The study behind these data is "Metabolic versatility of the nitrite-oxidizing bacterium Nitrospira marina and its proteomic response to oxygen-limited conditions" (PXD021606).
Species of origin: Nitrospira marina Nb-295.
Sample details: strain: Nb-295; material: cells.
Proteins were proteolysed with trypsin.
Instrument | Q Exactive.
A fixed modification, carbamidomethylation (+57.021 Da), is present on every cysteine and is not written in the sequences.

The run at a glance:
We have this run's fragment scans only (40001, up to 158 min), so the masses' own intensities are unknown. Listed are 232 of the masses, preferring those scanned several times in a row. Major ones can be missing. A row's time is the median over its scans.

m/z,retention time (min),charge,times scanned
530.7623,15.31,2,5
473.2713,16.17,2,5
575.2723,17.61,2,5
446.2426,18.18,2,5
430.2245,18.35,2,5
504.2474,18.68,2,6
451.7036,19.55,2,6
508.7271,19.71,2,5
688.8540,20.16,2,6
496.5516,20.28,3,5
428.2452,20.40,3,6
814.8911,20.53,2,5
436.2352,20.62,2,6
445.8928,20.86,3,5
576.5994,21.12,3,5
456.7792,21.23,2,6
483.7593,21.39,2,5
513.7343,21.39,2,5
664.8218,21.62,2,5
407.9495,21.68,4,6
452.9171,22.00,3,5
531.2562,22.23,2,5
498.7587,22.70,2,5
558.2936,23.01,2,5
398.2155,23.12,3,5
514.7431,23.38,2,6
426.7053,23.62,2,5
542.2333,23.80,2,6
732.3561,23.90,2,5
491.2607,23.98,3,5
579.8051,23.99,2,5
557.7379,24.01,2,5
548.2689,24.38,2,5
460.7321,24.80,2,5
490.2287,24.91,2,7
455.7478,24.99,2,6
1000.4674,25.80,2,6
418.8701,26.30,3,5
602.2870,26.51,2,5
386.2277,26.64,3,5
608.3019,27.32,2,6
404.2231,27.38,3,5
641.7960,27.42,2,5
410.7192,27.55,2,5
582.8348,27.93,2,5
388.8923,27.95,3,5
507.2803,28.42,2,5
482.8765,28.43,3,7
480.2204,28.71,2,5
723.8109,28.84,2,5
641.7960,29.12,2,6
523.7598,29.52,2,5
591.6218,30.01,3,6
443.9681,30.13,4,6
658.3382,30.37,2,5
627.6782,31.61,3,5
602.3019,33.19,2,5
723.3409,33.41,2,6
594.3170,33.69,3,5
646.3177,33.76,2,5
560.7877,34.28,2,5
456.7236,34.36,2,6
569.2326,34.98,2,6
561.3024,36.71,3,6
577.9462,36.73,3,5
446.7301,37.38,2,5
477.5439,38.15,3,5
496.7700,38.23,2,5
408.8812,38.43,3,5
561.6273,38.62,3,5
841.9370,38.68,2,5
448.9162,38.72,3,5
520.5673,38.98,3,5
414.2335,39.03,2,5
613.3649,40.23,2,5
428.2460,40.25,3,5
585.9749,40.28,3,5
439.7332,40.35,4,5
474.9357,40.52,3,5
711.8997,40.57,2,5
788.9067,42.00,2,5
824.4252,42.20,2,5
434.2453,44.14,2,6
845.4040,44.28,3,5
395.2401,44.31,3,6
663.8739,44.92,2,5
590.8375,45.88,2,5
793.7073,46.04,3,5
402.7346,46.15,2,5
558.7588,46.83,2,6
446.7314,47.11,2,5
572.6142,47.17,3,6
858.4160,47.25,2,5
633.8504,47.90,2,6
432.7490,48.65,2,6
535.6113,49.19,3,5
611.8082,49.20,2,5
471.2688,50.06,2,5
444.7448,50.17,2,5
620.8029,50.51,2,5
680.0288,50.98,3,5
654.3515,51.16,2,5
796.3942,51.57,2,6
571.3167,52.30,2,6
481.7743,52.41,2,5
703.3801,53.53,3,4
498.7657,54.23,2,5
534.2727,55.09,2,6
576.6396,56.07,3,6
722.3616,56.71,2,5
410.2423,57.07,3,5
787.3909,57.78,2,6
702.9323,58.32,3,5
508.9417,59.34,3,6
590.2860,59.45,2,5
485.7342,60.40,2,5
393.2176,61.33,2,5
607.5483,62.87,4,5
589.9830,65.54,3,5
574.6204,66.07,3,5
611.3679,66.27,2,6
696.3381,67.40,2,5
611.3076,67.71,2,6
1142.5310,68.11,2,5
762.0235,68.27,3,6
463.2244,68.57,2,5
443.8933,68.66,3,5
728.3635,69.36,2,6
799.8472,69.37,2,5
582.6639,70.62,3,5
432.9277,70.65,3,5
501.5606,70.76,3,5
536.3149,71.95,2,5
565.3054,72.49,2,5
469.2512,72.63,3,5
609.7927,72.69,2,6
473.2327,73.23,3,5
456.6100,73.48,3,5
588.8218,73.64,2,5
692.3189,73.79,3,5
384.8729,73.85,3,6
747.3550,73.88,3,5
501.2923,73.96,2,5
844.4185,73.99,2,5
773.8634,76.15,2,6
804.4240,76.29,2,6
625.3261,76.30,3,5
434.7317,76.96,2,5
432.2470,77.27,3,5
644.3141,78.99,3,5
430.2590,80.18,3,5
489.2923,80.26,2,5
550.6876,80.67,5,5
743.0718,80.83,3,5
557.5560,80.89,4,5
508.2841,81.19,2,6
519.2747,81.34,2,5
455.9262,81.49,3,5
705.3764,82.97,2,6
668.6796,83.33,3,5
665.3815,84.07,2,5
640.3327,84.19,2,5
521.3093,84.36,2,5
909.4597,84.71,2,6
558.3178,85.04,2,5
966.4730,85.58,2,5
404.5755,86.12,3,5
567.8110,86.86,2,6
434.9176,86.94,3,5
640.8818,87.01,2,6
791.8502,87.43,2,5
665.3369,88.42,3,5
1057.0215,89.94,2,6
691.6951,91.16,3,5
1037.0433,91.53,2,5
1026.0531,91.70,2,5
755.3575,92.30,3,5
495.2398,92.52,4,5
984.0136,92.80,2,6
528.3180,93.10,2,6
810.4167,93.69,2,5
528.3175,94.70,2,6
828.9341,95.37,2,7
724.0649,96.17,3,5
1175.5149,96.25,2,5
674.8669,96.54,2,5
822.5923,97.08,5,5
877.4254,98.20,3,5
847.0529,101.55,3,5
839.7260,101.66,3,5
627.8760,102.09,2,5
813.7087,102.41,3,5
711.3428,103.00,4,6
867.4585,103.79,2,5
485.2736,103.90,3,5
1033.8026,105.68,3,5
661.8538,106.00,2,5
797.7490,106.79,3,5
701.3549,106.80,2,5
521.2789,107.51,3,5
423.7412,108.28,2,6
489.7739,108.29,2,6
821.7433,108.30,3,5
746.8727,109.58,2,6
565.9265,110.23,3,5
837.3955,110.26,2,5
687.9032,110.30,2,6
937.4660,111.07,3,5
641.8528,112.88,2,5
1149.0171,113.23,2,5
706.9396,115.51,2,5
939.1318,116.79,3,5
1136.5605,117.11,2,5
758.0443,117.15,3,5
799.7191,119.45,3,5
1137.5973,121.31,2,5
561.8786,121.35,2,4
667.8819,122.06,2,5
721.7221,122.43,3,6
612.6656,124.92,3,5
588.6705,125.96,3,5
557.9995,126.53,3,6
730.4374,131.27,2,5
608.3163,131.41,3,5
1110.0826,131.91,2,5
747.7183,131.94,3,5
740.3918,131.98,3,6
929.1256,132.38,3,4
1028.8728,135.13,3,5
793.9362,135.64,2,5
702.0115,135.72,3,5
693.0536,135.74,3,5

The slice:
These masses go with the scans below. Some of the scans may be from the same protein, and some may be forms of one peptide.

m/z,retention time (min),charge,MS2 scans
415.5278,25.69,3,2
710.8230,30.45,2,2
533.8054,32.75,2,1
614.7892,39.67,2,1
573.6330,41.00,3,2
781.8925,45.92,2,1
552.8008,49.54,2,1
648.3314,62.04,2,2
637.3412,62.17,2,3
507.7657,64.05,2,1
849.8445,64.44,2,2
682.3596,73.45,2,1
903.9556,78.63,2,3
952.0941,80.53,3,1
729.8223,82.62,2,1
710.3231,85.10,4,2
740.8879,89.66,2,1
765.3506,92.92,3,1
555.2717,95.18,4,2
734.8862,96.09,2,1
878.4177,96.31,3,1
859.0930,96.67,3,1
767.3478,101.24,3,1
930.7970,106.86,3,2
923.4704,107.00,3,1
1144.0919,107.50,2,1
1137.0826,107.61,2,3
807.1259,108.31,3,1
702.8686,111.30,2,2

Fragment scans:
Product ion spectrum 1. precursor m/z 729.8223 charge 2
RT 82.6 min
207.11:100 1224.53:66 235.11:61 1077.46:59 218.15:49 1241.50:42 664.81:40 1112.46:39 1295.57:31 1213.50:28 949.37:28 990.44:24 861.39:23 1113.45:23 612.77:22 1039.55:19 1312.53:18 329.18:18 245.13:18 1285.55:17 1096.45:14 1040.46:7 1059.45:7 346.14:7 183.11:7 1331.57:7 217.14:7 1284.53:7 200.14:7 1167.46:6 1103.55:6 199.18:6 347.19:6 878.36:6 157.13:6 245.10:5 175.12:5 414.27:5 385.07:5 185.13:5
Match: YAFSEYISEEAK plus a sodium ion in place of a proton (+21.982 Da), site not determined
Match probability: 0.90
Lower-ranked matches: nothing close
Source protein: 2-oxoacid:ferredoxin oxidoreductase, beta subunit (forB, A0A0K2G8D4, Nitrospira moscoviensis)
Annotation: 207.11 (a2), 1224.53 (y10), 235.11 (b2), 1077.46 (y9), 218.15 (y2), 1241.50 (b10), 1112.46 (b9), 1295.57 (y11), 1213.50 (a10), 990.44 (y8), 861.39 (y7), 612.77 (y10^2+), 1312.53 (b11), 329.18 (y3-H2O), 1059.45 (y9-H2O), 1284.53 (a11), 200.14 (y2-H2O), 347.19 (y3)

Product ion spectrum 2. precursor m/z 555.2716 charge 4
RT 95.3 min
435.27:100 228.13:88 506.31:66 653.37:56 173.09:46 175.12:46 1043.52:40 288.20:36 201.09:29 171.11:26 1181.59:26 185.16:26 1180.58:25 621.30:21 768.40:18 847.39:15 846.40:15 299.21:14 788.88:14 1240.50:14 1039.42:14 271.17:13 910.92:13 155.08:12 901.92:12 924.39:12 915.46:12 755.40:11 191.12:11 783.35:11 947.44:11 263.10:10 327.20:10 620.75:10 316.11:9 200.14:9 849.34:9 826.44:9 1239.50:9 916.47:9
Match: GGLVAEDGTTHHGAFDFAFLR
Match probability: 0.99
Lower-ranked matches: nothing close
Source protein: 1-deoxy-D-xylulose-5-phosphate synthase (dxs, D8PBM6, Nitrospira defluvii)
Annotation: 435.27 (y3), 228.13 (b3), 506.31 (y4), 653.37 (y5), 173.09 (int. AE-CO), 175.12 (y1), 1043.52 (y9), 288.20 (y2), 201.09 (int. AE), 171.11 (int. GL), 1181.59 (y10 13C), 1180.58 (y10), 768.40 (y6), 846.40 (y15^2+), 299.21 (a4), 788.88 (y14^2+), 271.17 (y2-NH3), 910.92 (y16^2+), 901.92 (y16-H2O^2+), 783.35 (b16^2+), 263.10 (int. FD), 327.20 (b4), 316.11 (int. AED), 200.14 (a3)

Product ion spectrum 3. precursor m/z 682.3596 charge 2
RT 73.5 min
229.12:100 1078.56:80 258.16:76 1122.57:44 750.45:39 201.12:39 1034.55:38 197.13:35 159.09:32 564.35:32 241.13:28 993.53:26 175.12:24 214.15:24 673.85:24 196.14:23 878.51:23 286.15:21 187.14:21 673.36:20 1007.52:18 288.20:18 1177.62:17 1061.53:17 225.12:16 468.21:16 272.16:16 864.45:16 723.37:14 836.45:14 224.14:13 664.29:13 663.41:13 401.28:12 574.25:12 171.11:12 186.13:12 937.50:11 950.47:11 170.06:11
Match: QLEDQSVYILR
Match probability: 0.99
Lower-ranked matches: nothing close
Source protein: Sulfate adenylyltransferase subunit 2 (cysD, A0A0K2G762, Nitrospira moscoviensis)
Annotation: 1122.57 (y9), 750.45 (y6), 564.35 (y4), 993.53 (y8), 175.12 (y1), 214.15 (a2), 673.85 (prec-NH3^2+), 878.51 (y7), 673.36 (prec-H2O^2+), 288.20 (y2), 225.12 (b2-NH3), 468.21 (b4-H2O), 224.14 (b2-H2O), 663.41 (y5), 401.28 (y3)

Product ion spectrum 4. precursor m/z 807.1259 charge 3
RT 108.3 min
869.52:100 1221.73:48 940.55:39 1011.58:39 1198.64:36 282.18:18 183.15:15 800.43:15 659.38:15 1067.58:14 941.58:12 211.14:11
Match: KLVD[+14.0157]IGCPAVMPLAAPIGSGLGIR
Match probability: 0.30
Lower-ranked matches: K[+14.0157]LVDIGCPAVMPLAAPIGSGLGIR (0.10)
Positional isomers that this scan does not fully resolve.
Source protein: Thiazole synthase (thiG, A0A0K2GH65, Nitrospira moscoviensis), if the peptide is right
Annotation (top candidate): 869.52 (y9), 1221.73 (y13), 940.55 (y10), 1011.58 (y11), 1198.64 (b11), 282.18 (int. PLA), 183.15 (int. PL-CO), 800.43 (b7), 659.38 (y7), 1067.58 (b10), 211.14 (int. PL)

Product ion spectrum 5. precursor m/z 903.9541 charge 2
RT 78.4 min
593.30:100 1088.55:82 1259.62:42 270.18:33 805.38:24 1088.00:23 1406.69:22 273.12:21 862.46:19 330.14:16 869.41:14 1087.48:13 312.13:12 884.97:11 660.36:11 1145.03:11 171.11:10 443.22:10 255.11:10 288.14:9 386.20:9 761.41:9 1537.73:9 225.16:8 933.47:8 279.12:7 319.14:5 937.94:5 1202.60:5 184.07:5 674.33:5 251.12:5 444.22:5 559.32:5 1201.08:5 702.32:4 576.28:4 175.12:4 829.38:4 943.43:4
Match: IGVMFGNPETTTGGNALK
Match probability: 0.90
Lower-ranked matches: LGVMFGNPETTTGGNALK (0.10)
Mass alone cannot separate the I and L versions.
Source protein: Protein RecA (recA, A0A0K2GE94, Nitrospira moscoviensis)
Annotation (top candidate): 1088.55 (y11), 1259.62 (y13), 270.18 (b3), 1406.69 (y14), 862.46 (y9), 330.14 (int. TGGN), 660.36 (y7), 171.11 (b2), 288.14 (int. GVM), 761.41 (y8), 1537.73 (y15), 279.12 (int. MF), 319.14 (int. FGN), 1202.60 (y12), 251.12 (int. MF-CO), 559.32 (y6), 702.32 (b7-NH3)

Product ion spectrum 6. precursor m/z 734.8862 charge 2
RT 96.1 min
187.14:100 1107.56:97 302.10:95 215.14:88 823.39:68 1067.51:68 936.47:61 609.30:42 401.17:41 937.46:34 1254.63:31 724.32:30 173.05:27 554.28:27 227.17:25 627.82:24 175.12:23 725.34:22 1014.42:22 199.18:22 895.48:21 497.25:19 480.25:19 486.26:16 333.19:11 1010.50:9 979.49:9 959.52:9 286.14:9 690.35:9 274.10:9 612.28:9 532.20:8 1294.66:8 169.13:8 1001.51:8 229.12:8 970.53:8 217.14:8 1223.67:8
Match: TLFPDTAGLIEAAK plus a sodium ion in place of a proton (+21.982 Da), site not determined
Match probability: 0.40
Lower-ranked matches: nothing close
Source protein: Thiazole synthase (thiG, A0A0K2GH65, Nitrospira moscoviensis), if the peptide is right
Annotation: 187.14 (a2), 1107.56 (y11), 215.14 (b2), 1254.63 (y12), 554.28 (y11^2+), 627.82 (y12^2+), 895.48 (y9), 1010.50 (y10)

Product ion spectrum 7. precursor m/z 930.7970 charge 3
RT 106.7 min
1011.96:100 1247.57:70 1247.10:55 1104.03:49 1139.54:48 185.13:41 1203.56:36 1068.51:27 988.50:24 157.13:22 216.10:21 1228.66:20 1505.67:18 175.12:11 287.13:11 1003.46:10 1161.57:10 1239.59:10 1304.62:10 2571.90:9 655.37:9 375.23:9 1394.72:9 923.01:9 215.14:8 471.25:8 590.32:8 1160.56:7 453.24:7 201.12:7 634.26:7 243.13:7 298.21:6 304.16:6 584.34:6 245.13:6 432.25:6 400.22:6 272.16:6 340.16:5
Match: LAISQAAIPFVYGNYGDQNGVASGLSR plus a sodium ion in place of a proton (+21.982 Da), site not determined
Match probability: 0.40
Lower-ranked matches: nothing close
Source protein: 2-oxoacid:ferredoxin oxidoreductase, beta subunit (forB, A0A0K2G8D4, Nitrospira moscoviensis), if the peptide is right
Annotation: 1011.96 (y19^2+), 1247.10 (y24^2+), 1104.03 (y21^2+), 1139.54 (y22^2+), 185.13 (b2), 1203.56 (y23^2+), 1068.51 (y20^2+), 988.50 (y10), 157.13 (a2), 216.10 (int. SQ), 175.12 (y1), 287.13 (int. SQA), 1003.46 (y19-NH3^2+), 655.37 (b7), 375.23 (y3), 590.32 (y6), 201.12 (int. IS), 298.21 (b3), 584.34 (b6), 245.13 (y2-NH3), 432.25 (y4), 400.22 (int. AISQ), 272.16 (int. AIS)

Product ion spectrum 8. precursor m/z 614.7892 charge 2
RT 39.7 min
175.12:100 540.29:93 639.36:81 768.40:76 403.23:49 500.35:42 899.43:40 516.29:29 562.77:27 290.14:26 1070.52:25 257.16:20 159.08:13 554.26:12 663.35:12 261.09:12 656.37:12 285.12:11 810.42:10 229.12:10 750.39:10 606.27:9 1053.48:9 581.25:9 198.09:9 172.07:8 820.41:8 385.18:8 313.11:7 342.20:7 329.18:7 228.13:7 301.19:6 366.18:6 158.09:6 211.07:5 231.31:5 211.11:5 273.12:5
Match: GTGNMEVHLDR
Match probability: 0.99
Lower-ranked matches: nothing close
Source protein: Transcription termination factor Rho (rho, A0A0K2G8R5, Nitrospira moscoviensis)
Annotation: 175.12 (y1), 540.29 (y4), 639.36 (y5), 768.40 (y6), 403.23 (y3), 899.43 (y7), 290.14 (y2), 159.08 (b2), 261.09 (int. ME), 229.12 (int. EV), 750.39 (y6-H2O), 606.27 (prec-NH3^2+), 1053.48 (y9-NH3), 198.09 (b3-H2O), 172.07 (int. GN), 313.11 (b4-NH3), 366.18 (int. EVH), 158.09 (y1-NH3), 211.11 (int. EV-H2O), 273.12 (y2-NH3)

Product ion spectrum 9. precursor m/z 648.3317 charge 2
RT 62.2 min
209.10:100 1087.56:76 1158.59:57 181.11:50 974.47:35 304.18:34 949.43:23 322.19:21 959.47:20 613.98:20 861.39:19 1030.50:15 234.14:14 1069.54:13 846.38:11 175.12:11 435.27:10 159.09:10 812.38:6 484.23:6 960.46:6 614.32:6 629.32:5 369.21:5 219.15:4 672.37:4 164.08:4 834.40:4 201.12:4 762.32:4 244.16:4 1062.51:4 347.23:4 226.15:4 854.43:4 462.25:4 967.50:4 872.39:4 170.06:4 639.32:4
Match: HALIVYDDLSK + a sodium ion in place of a proton (+21.982 Da) (site open)
Match probability: 0.90
Lower-ranked matches: nothing close
Source protein: ATP synthase subunit alpha (atpA, A0ABM8QMB7, Nitrospira defluvii)
Annotation: 209.10 (b2), 1087.56 (y9), 1158.59 (y10), 181.11 (a2), 974.47 (y8), 304.18 (b3-H2O), 949.43 (b8), 322.19 (b3), 861.39 (y7), 234.14 (y2), 1069.54 (y9-H2O), 435.27 (b4), 834.40 (b7), 201.12 (int. LS), 762.32 (y6), 1062.51 (b9), 347.23 (y3), 462.25 (y4), 639.32 (prec-H2O^2+)

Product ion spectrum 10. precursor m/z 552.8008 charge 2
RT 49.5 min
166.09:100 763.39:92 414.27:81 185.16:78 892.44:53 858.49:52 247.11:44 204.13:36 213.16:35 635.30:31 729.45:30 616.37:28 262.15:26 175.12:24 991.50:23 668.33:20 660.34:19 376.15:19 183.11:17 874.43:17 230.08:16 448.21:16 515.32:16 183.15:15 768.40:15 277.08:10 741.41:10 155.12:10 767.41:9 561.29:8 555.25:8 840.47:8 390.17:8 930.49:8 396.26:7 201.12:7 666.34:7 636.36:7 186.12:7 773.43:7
Match: no reliable match

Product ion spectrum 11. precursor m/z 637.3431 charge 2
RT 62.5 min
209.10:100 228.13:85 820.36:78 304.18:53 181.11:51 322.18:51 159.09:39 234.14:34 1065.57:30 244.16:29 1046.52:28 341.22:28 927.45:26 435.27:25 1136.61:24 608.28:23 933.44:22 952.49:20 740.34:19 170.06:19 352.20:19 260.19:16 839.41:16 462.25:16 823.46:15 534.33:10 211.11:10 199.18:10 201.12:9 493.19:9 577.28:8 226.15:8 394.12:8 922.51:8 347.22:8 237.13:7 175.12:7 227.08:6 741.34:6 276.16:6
Relative to scan 9, the neutral mass is about 21.98 Da lighter. Shared peaks include that scan's b2, b3, b4, y2, y3 and y4. Shifted by that mass: scan 9's b8 to 927.45, y6 to 740.34, y7 to 839.41, y8 to 952.49, y9 to 1065.57.
Match: HALIVYDDLSK
Match probability: 0.99
Lower-ranked matches: nothing close
Source protein: ATP synthase subunit alpha (atpA, A0ABM8QMB7, Nitrospira defluvii)
Annotation: 209.10 (b2), 304.18 (b3-H2O), 181.11 (a2), 322.18 (b3), 234.14 (y2), 1065.57 (y9), 927.45 (b8), 435.27 (b4), 1136.61 (y10), 952.49 (y8), 740.34 (y6), 839.41 (y7), 462.25 (y4), 534.33 (b5), 201.12 (int. LS), 493.19 (int. VYDD), 577.28 (y5), 394.12 (int. YDD), 347.22 (y3)

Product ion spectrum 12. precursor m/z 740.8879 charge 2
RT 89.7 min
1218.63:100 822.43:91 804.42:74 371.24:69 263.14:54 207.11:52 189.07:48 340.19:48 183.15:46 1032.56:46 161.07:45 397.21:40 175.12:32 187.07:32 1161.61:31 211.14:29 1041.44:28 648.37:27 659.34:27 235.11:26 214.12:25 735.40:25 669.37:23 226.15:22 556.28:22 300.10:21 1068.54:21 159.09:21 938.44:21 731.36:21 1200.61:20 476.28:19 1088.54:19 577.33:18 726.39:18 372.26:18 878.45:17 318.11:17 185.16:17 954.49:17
Match: KLYATASSPIEGML
Match probability: 0.99
Lower-ranked matches: nothing close
Source protein: Thiazole synthase (thiG, A0A0K2GH65, Nitrospira moscoviensis)
Annotation: 1218.63 (b12), 822.43 (b8), 804.42 (b8-H2O), 263.14 (y2), 340.19 (int. PIE), 1032.56 (b10), 397.21 (int. PIEG), 1161.61 (b11), 648.37 (b6), 659.34 (y6), 735.40 (b7), 300.10 (int. EGM-H2O), 1200.61 (b12-H2O), 476.28 (b4), 577.33 (b5), 318.11 (int. EGM)

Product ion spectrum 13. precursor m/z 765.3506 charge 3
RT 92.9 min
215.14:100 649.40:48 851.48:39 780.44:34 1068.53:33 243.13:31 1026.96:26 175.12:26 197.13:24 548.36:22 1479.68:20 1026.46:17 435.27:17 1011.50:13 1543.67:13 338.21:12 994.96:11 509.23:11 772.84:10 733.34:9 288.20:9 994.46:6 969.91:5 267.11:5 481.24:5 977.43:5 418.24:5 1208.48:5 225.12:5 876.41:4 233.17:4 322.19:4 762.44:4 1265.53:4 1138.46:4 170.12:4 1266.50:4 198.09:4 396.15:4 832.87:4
Match: EILEEHPM[+15.9949]CAGCAMTLFIR
Match probability: 0.98
Lower-ranked matches: nothing close
Source protein: a variant or close relative of 2-oxoacid:ferredoxin oxidoreductase, beta subunit (forB, A0A0K2G8D4, Nitrospira moscoviensis)
Annotation: 215.14 (a2), 649.40 (y5), 851.48 (y7), 780.44 (y6), 1068.53 (y9), 243.13 (b2), 175.12 (y1), 548.36 (y4), 1479.68 (y13-CH4SO), 1026.46 (y17^2+), 435.27 (y3), 1011.50 (y8), 1543.67 (y13), 338.21 (b3-H2O), 994.96 (y17-CH4SO^2+ 13C), 509.23 (int. LEEH), 733.34 (b6-H2O), 288.20 (y2), 994.46 (y17-CH4SO^2+), 969.91 (y16^2+), 267.11 (int. EH), 977.43 (b8-H2O), 418.24 (y3-NH3), 225.12 (b2-H2O), 1265.53 (b11-H2O), 396.15 (int. EEH)

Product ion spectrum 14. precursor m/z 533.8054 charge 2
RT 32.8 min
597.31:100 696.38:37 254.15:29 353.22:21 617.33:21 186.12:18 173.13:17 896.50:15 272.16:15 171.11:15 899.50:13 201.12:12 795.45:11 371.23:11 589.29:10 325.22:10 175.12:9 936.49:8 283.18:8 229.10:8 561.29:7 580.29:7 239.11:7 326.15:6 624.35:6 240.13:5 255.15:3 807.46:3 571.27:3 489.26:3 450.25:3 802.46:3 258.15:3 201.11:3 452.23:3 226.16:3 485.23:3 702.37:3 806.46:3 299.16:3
Match: VATVVPNNPR
Match probability: 0.99
Lower-ranked matches: nothing close
Source protein: 2-oxoacid:ferredoxin oxidoreductase, beta subunit (forB, A0A0K2G8D4, Nitrospira moscoviensis)
Annotation: 597.31 (y5), 696.38 (y6), 254.15 (b3-H2O), 353.22 (b4-H2O), 173.13 (int. TV-CO), 896.50 (y8), 272.16 (b3), 171.11 (b2), 201.12 (int. TV), 371.23 (b4), 175.12 (y1), 580.29 (y5-NH3), 326.15 (int. PNN), 255.15 (y2-NH3), 299.16 (y5^2+)

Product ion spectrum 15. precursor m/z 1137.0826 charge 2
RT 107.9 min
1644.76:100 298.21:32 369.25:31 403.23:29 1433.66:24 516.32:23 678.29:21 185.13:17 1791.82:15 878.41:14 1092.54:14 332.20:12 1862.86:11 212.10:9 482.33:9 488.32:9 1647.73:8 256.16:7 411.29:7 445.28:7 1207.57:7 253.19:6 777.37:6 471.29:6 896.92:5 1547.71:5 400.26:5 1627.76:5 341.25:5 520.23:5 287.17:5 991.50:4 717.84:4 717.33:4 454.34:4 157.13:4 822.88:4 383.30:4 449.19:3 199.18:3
Match: LAIIAFPNPEDTITVGTAGCGR
Match probability: 0.99
Lower-ranked matches: nothing close
Source protein: a variant or close relative of 2-oxoacid:ferredoxin oxidoreductase, beta subunit (forB, A0A0K2G8D4, Nitrospira moscoviensis)
Annotation: 1644.76 (y16), 298.21 (b3), 369.25 (int. AIIA), 1433.66 (y14), 678.29 (y7), 185.13 (b2), 1791.82 (y17), 878.41 (y9), 1092.54 (y11), 332.20 (int. IAF), 1862.86 (y18), 212.10 (int. PN), 482.33 (b5), 411.29 (b4), 445.28 (int. IIAF), 1207.57 (y12), 777.37 (y8), 1547.71 (y15), 520.23 (y5), 991.50 (y10), 717.84 (y14^2+ 13C), 717.33 (y14^2+), 454.34 (a5), 157.13 (a2), 822.88 (y16^2+), 383.30 (a4), 449.19 (y4)

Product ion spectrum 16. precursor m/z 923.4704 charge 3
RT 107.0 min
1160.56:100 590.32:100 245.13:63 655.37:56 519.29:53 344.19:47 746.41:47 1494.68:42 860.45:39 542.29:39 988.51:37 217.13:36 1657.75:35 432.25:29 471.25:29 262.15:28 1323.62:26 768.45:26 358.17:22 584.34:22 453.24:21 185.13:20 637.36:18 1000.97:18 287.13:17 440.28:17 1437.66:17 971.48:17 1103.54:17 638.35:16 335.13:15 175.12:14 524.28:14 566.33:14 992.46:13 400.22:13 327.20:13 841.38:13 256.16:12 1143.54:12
Match: LAISQAAIPFVYGNYGDQNGVASGLSR
Match probability: 0.99
Lower-ranked matches: nothing close
Source protein: 2-oxoacid:ferredoxin oxidoreductase, beta subunit (forB, A0A0K2G8D4, Nitrospira moscoviensis)
Annotation: 1160.56 (y12), 590.32 (y6), 245.13 (int. PF), 655.37 (b7), 519.29 (y5), 344.19 (int. PFV), 746.41 (y8), 1494.68 (y15), 860.45 (y9), 988.51 (y10), 217.13 (int. PF-CO), 1657.75 (y16), 432.25 (y4), 262.15 (y2), 1323.62 (y13), 768.45 (b8), 358.17 (int. SQAA), 584.34 (b6), 185.13 (b2), 637.36 (b7-H2O), 1000.97 (y19^2+), 287.13 (int. SQA), 1437.66 (y14), 971.48 (y10-NH3), 1103.54 (y11), 638.35 (b7-NH3), 335.13 (int. YGN), 175.12 (y1), 566.33 (b6-H2O), 992.46 (y19-NH3^2+), 400.22 (int. AISQ), 256.16 (int. AAI), 1143.54 (y12-NH3)

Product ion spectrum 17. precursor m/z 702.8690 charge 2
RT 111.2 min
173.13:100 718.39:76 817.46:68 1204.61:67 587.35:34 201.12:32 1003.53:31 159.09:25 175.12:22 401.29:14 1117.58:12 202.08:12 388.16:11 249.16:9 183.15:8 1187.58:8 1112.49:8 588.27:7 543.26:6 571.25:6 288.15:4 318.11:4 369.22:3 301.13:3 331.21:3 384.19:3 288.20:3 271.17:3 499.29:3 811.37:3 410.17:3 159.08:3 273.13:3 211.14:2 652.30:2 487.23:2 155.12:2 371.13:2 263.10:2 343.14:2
Match: TVSNWVMGELLR
Match probability: 0.99
Lower-ranked matches: nothing close
Source protein: Aspartyl/glutamyl-tRNA(Asn/Gln) amidotransferase subunit B (gatB, A0ABM8RD47, Nitrospira defluvii)
Annotation: 173.13 (a2), 718.39 (y6), 817.46 (y7), 1204.61 (y10), 587.35 (y5), 201.12 (b2), 1003.53 (y8), 159.09 (Imm-W), 175.12 (y1), 401.29 (y3), 1117.58 (y9), 202.08 (int. SN), 388.16 (int. SNW), 1187.58 (y10-NH3), 588.27 (b5), 571.25 (b5-NH3), 288.15 (b3), 318.11 (int. MGE), 301.13 (int. NW), 384.19 (b4-H2O), 288.20 (y2), 271.17 (y2-NH3), 273.13 (int. NW-CO)

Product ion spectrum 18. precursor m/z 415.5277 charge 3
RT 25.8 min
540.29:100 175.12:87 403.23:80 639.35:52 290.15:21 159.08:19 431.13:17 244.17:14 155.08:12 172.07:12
Compared with scan 8, this peptide measures about 16.00 Da heavier. The peaks in common include scan 8's b2, y1, y2, y3, y4 and y5.
Match: GTGNM[+15.9949]EVHLDR
Match probability: 0.99
Lower-ranked matches: nothing close
Source protein: Transcription termination factor Rho (rho, A0A0K2G8R5, Nitrospira moscoviensis)
Annotation: 540.29 (y4), 175.12 (y1), 403.23 (y3), 639.35 (y5), 290.15 (y2), 159.08 (b2), 172.07 (int. GN)

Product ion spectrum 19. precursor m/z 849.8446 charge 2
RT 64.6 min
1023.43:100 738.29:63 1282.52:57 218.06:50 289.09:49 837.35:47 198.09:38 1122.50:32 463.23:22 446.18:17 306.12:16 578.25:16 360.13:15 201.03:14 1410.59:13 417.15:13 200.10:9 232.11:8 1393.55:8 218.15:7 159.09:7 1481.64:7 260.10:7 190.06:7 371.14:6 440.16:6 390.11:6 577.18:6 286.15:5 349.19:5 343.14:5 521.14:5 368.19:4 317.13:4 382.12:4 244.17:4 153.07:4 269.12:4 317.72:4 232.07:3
Match: GCAQCVWVCDNMAK
Match probability: 0.99
Lower-ranked matches: nothing close
Source protein: 2-oxoglutarate:ferredoxin oxidoreductase, epsilon subunit (forE, A0A0K2G817, Nitrospira moscoviensis)
Annotation: 1023.43 (y8), 738.29 (y6), 1282.52 (y10), 218.06 (b2), 289.09 (b3), 837.35 (y7), 1122.50 (y9), 463.23 (y4), 446.18 (int. CVW), 578.25 (y5), 360.13 (int. CAQ), 1410.59 (y11), 417.15 (b4), 200.10 (int. AQ), 232.11 (int. CV-CO), 1393.55 (y11-NH3), 218.15 (y2), 159.09 (Imm-W), 1481.64 (y12), 260.10 (int. CV), 190.06 (a2), 390.11 (int. CDN), 577.18 (b5), 286.15 (int. VW), 349.19 (y3), 521.14 (int. CDNM), 317.13 (int. NMA), 232.07 (int. CA)

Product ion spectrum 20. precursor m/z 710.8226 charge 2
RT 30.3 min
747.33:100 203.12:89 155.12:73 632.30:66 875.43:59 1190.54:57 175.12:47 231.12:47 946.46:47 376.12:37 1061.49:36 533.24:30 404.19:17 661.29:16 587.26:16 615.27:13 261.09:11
Match: VMEDAKN[+0.9840]VENDR
Match probability: 0.99
Lower-ranked matches: nothing close
Source protein: 2-oxoacid:ferredoxin oxidoreductase, beta subunit (forB, A0A0K2G8D4, Nitrospira moscoviensis)
Annotation: 747.33 (y6), 203.12 (a2), 632.30 (y5), 875.43 (y7), 1190.54 (y10), 175.12 (y1), 231.12 (b2), 946.46 (y8), 376.12 (int. MED), 1061.49 (y9), 533.24 (y4), 404.19 (y3), 661.29 (y11^2+), 587.26 (y10-NH3^2+), 615.27 (y5-NH3), 261.09 (int. ME)

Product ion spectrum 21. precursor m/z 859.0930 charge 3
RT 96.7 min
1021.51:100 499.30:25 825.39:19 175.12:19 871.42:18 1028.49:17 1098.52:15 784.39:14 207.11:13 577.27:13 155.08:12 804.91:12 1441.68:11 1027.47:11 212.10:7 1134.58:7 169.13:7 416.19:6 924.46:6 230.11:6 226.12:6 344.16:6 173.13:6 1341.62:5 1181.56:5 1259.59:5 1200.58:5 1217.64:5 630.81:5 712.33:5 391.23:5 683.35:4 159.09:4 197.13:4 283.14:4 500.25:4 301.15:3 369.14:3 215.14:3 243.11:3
Match: no peptide assigned

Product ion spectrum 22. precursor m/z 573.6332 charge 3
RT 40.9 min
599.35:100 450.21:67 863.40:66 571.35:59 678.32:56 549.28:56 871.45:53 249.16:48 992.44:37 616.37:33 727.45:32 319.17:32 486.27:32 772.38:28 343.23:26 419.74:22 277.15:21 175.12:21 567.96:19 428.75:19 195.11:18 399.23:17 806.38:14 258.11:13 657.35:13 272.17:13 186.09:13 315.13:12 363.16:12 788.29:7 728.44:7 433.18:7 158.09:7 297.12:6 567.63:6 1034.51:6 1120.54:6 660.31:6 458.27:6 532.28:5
Match: no confident match

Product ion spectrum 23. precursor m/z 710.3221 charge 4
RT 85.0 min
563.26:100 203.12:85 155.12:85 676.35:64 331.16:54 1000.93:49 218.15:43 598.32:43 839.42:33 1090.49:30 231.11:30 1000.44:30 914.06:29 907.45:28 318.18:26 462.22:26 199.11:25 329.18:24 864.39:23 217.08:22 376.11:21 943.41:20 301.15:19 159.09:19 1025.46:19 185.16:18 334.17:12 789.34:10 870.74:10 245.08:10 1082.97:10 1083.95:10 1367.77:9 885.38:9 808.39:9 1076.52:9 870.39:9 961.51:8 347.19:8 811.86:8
Match: VMEDAKN[+0.9840]VENDRYAFSEYISEEAK
Match probability: 0.80
Lower-ranked matches: nothing close
Source protein: 2-oxoacid:ferredoxin oxidoreductase, beta subunit (forB, A0A0K2G8D4, Nitrospira moscoviensis), if the peptide is right
Annotation: 563.26 (y5), 203.12 (a2), 676.35 (y6), 218.15 (y2), 839.42 (y7), 231.11 (b2), 1000.44 (b17^2+), 329.18 (y3-H2O), 217.08 (int. SE), 376.11 (int. MED), 1025.46 (y17^2+), 789.34 (b7), 245.08 (int. ED), 1082.97 (y18^2+), 870.39 (b8-H2O), 347.19 (y3)

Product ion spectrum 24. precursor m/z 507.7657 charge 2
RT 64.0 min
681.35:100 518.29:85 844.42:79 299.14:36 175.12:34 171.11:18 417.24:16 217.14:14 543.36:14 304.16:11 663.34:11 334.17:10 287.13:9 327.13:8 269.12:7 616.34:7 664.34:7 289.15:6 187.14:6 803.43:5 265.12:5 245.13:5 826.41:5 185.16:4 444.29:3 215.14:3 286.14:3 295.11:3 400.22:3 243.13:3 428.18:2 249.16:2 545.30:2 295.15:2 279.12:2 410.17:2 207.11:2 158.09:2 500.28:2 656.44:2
Match: GLYYTLER
Match probability: 0.99
Lower-ranked matches: nothing close
Source protein: Proteasome accessory factor PafA2 (NIDE3057, D8PHL6, Nitrospira defluvii)
Annotation: 681.35 (y5), 518.29 (y4), 844.42 (y6), 299.14 (int. YY-CO), 175.12 (y1), 171.11 (b2), 417.24 (y3), 304.16 (y2), 663.34 (y5-H2O), 334.17 (b3), 287.13 (y2-NH3), 327.13 (int. YY), 187.14 (int. TL-CO), 265.12 (int. YT), 826.41 (y6-H2O), 215.14 (int. TL), 400.22 (y3-NH3), 243.13 (int. LE), 428.18 (int. YYT), 410.17 (int. YYT-H2O), 158.09 (y1-NH3), 500.28 (y4-H2O)

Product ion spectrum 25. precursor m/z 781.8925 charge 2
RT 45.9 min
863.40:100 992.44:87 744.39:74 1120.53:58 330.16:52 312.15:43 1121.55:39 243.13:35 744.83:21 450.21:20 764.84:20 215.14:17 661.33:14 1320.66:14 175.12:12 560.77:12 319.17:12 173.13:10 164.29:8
Match: no peptide assigned

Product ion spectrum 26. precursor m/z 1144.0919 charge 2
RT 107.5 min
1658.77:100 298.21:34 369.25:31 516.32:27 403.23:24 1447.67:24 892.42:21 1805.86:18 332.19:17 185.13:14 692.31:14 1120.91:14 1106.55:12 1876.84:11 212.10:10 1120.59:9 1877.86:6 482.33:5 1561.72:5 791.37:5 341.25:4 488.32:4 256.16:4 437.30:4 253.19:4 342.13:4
Match: LAIIAFPNPEDTITVGTAGCGR[+14.0157]
Match probability: 0.35
Lower-ranked matches: nothing close
Source protein: a variant or close relative of 2-oxoacid:ferredoxin oxidoreductase, beta subunit (forB, A0A0K2G8D4, Nitrospira moscoviensis), if the peptide is right
Annotation: 1658.77 (y16), 298.21 (b3), 369.25 (int. AIIA), 1447.67 (y14), 892.42 (y9), 332.19 (int. IAF), 185.13 (b2), 692.31 (y7), 1106.55 (y11), 212.10 (int. PN), 482.33 (b5), 1561.72 (y15), 791.37 (y8), 342.13 (int. PED)

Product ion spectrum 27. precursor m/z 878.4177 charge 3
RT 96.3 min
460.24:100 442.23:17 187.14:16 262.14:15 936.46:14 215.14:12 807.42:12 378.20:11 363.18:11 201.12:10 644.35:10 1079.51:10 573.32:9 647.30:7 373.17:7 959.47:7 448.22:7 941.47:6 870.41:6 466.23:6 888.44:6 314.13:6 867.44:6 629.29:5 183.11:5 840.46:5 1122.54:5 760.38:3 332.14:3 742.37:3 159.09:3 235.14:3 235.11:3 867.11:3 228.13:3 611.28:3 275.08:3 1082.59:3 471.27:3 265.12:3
Match: DIGPTYIQAYTSCNIEYAIPTDK
Match probability: 0.99
Lower-ranked matches: nothing close
Source protein: a variant or close relative of 2-oxoacid:ferredoxin oxidoreductase, beta subunit (forB, A0A0K2G8D4, Nitrospira moscoviensis)
Annotation: 460.24 (y4), 442.23 (y4-H2O), 262.14 (y2), 936.46 (y8), 807.42 (y7), 378.20 (int. TYI), 363.18 (y3), 201.12 (a2), 644.35 (y6), 573.32 (y5), 647.30 (b6), 959.47 (b9), 941.47 (b9-H2O), 466.23 (b5-H2O), 888.44 (b8), 314.13 (int. PTD), 629.29 (b6-H2O), 1122.54 (b10), 760.38 (b7), 742.37 (b7-H2O), 235.11 (int. AY), 228.13 (int. NI), 275.08 (int. CN), 265.12 (int. TY)

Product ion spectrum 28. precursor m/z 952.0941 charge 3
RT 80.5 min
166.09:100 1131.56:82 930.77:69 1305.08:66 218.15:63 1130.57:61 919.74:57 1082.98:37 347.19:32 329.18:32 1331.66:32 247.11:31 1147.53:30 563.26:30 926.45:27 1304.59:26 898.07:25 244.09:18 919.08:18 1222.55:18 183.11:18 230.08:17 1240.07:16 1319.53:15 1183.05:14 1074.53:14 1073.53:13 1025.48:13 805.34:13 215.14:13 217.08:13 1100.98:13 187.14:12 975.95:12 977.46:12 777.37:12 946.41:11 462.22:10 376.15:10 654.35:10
Match: VM[+15.9949]EDAKN[+0.9840]VENDRYAFSEYISEEAK
Match probability: 0.90
Lower-ranked matches: nothing close
Source protein: 2-oxoacid:ferredoxin oxidoreductase, beta subunit (forB, A0A0K2G8D4, Nitrospira moscoviensis)
Annotation: 930.77 (prec-CH4SO^3+), 1305.08 (y22^2+ 13C), 218.15 (y2), 1082.98 (y18^2+), 347.19 (y3), 329.18 (y3-H2O), 247.11 (b2), 563.26 (y5), 1304.59 (y22^2+), 919.08 (y23^3+), 183.11 (b2-CH4SO), 1240.07 (y21^2+), 1025.48 (y17^2+), 805.34 (b7), 975.95 (y16^2+), 946.41 (prec-NH3^3+), 376.15 (b3)

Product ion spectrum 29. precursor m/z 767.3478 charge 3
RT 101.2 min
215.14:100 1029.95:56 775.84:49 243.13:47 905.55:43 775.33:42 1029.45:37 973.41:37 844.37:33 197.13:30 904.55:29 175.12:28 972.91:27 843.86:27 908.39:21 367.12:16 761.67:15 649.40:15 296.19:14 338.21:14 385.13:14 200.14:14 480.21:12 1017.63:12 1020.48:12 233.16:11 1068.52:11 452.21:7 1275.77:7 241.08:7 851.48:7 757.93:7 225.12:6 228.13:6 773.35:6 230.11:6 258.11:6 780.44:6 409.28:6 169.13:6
Compared with scan 13, this peptide measures about 5.99 Da heavier. Recurring here: that scan's b2, y1, y5, y6, y7 and y9. Moved by the same mass, divided by the ion's charge: that scan's y16^2+ to 972.91, y17^2+ to 1029.45.
Match: EILEEHPMCAGCAMTLFIR with a sodium ion in place of a proton (+21.982 Da) (unlocalised)
Match probability: 0.90
Lower-ranked matches: nothing close
Source protein: a variant or close relative of 2-oxoacid:ferredoxin oxidoreductase, beta subunit (forB, A0A0K2G8D4, Nitrospira moscoviensis)
Annotation: 215.14 (a2), 1029.95 (y17^2+ 13C), 243.13 (b2), 1029.45 (y17^2+), 973.41 (y16^2+ 13C), 175.12 (y1), 972.91 (y16^2+), 908.39 (y15^2+), 761.67 (prec-NH3^3+), 649.40 (y5), 338.21 (b3-H2O), 1068.52 (y9), 851.48 (y7), 225.12 (b2-H2O), 773.35 (b6), 780.44 (y6)

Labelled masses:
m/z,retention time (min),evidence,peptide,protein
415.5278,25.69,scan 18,GTGNM[+15.9949]EVHLDR,rho
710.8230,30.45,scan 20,VMEDAKN[+0.9840]VENDR,forB
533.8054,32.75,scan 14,VATVVPNNPR,forB
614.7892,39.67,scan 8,GTGNMEVHLDR,rho
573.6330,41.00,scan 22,unlabelled,-
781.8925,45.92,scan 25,unlabelled,-
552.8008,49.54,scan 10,unlabelled,-
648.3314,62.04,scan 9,"HALIVYDDLSK and a sodium ion in place of a proton (+21.982 Da), position not fixed by the fragments",atpA
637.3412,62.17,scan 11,HALIVYDDLSK,atpA
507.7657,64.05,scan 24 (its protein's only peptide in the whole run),GLYYTLER,Proteasome accessory factor PafA2 (D8PHL6) (rests on one peptide)
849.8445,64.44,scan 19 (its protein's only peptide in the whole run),GCAQCVWVCDNMAK,forE (rests on one peptide)
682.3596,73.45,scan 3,QLEDQSVYILR,cysD
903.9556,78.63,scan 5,IGVMFGNPETTTGGNALK,recA
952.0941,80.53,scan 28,VM[+15.9949]EDAKN[+0.9840]VENDRYAFSEYISEEAK,forB
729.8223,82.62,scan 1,YAFSEYISEEAK with a sodium ion in place of a proton (+21.982 Da) (unlocalised),forB
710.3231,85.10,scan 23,VMEDAKN[+0.9840]VENDRYAFSEYISEEAK (uncertain),"forB, if the peptide is right"
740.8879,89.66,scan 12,KLYATASSPIEGML,thiG
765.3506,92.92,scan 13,EILEEHPM[+15.9949]CAGCAMTLFIR,a variant or close relative of forB
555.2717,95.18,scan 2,GGLVAEDGTTHHGAFDFAFLR,dxs
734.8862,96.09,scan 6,TLFPDTAGLIEAAK with a sodium ion in place of a proton (+21.982 Da); the site is not settled (only a guess),"thiG, if the peptide is right"
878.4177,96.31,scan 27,DIGPTYIQAYTSCNIEYAIPTDK,a variant or close relative of forB
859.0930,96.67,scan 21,unlabelled,-
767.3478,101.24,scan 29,EILEEHPMCAGCAMTLFIR with a sodium ion in place of a proton (+21.982 Da); the site is not settled,a variant or close relative of forB
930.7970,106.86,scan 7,"LAISQAAIPFVYGNYGDQNGVASGLSR, carrying a sodium ion in place of a proton (+21.982 Da) at an undetermined site (only a guess)","forB, if the peptide is right"
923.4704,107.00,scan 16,LAISQAAIPFVYGNYGDQNGVASGLSR,forB
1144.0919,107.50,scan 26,LAIIAFPNPEDTITVGTAGCGR[+14.0157] (only a guess),"a variant or close relative of forB, if the peptide is right"
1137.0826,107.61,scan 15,LAIIAFPNPEDTITVGTAGCGR,a variant or close relative of forB
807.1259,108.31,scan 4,KLVD[+14.0157]IGCPAVMPLAAPIGSGLGIR (only a guess),"thiG, if the peptide is right"
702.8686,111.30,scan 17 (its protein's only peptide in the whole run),TVSNWVMGELLR,gatB (rests on one peptide)

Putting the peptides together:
- Scans 1, 13, 14, 15, 16, 20, 27, 28 and 29: 8 peptides of 2-oxoacid:ferredoxin oxidoreductase, beta subunit (forB, A0A0K2G8D4, Nitrospira moscoviensis) or of its close relatives. Scans 7, 23 and 26 may belong here too.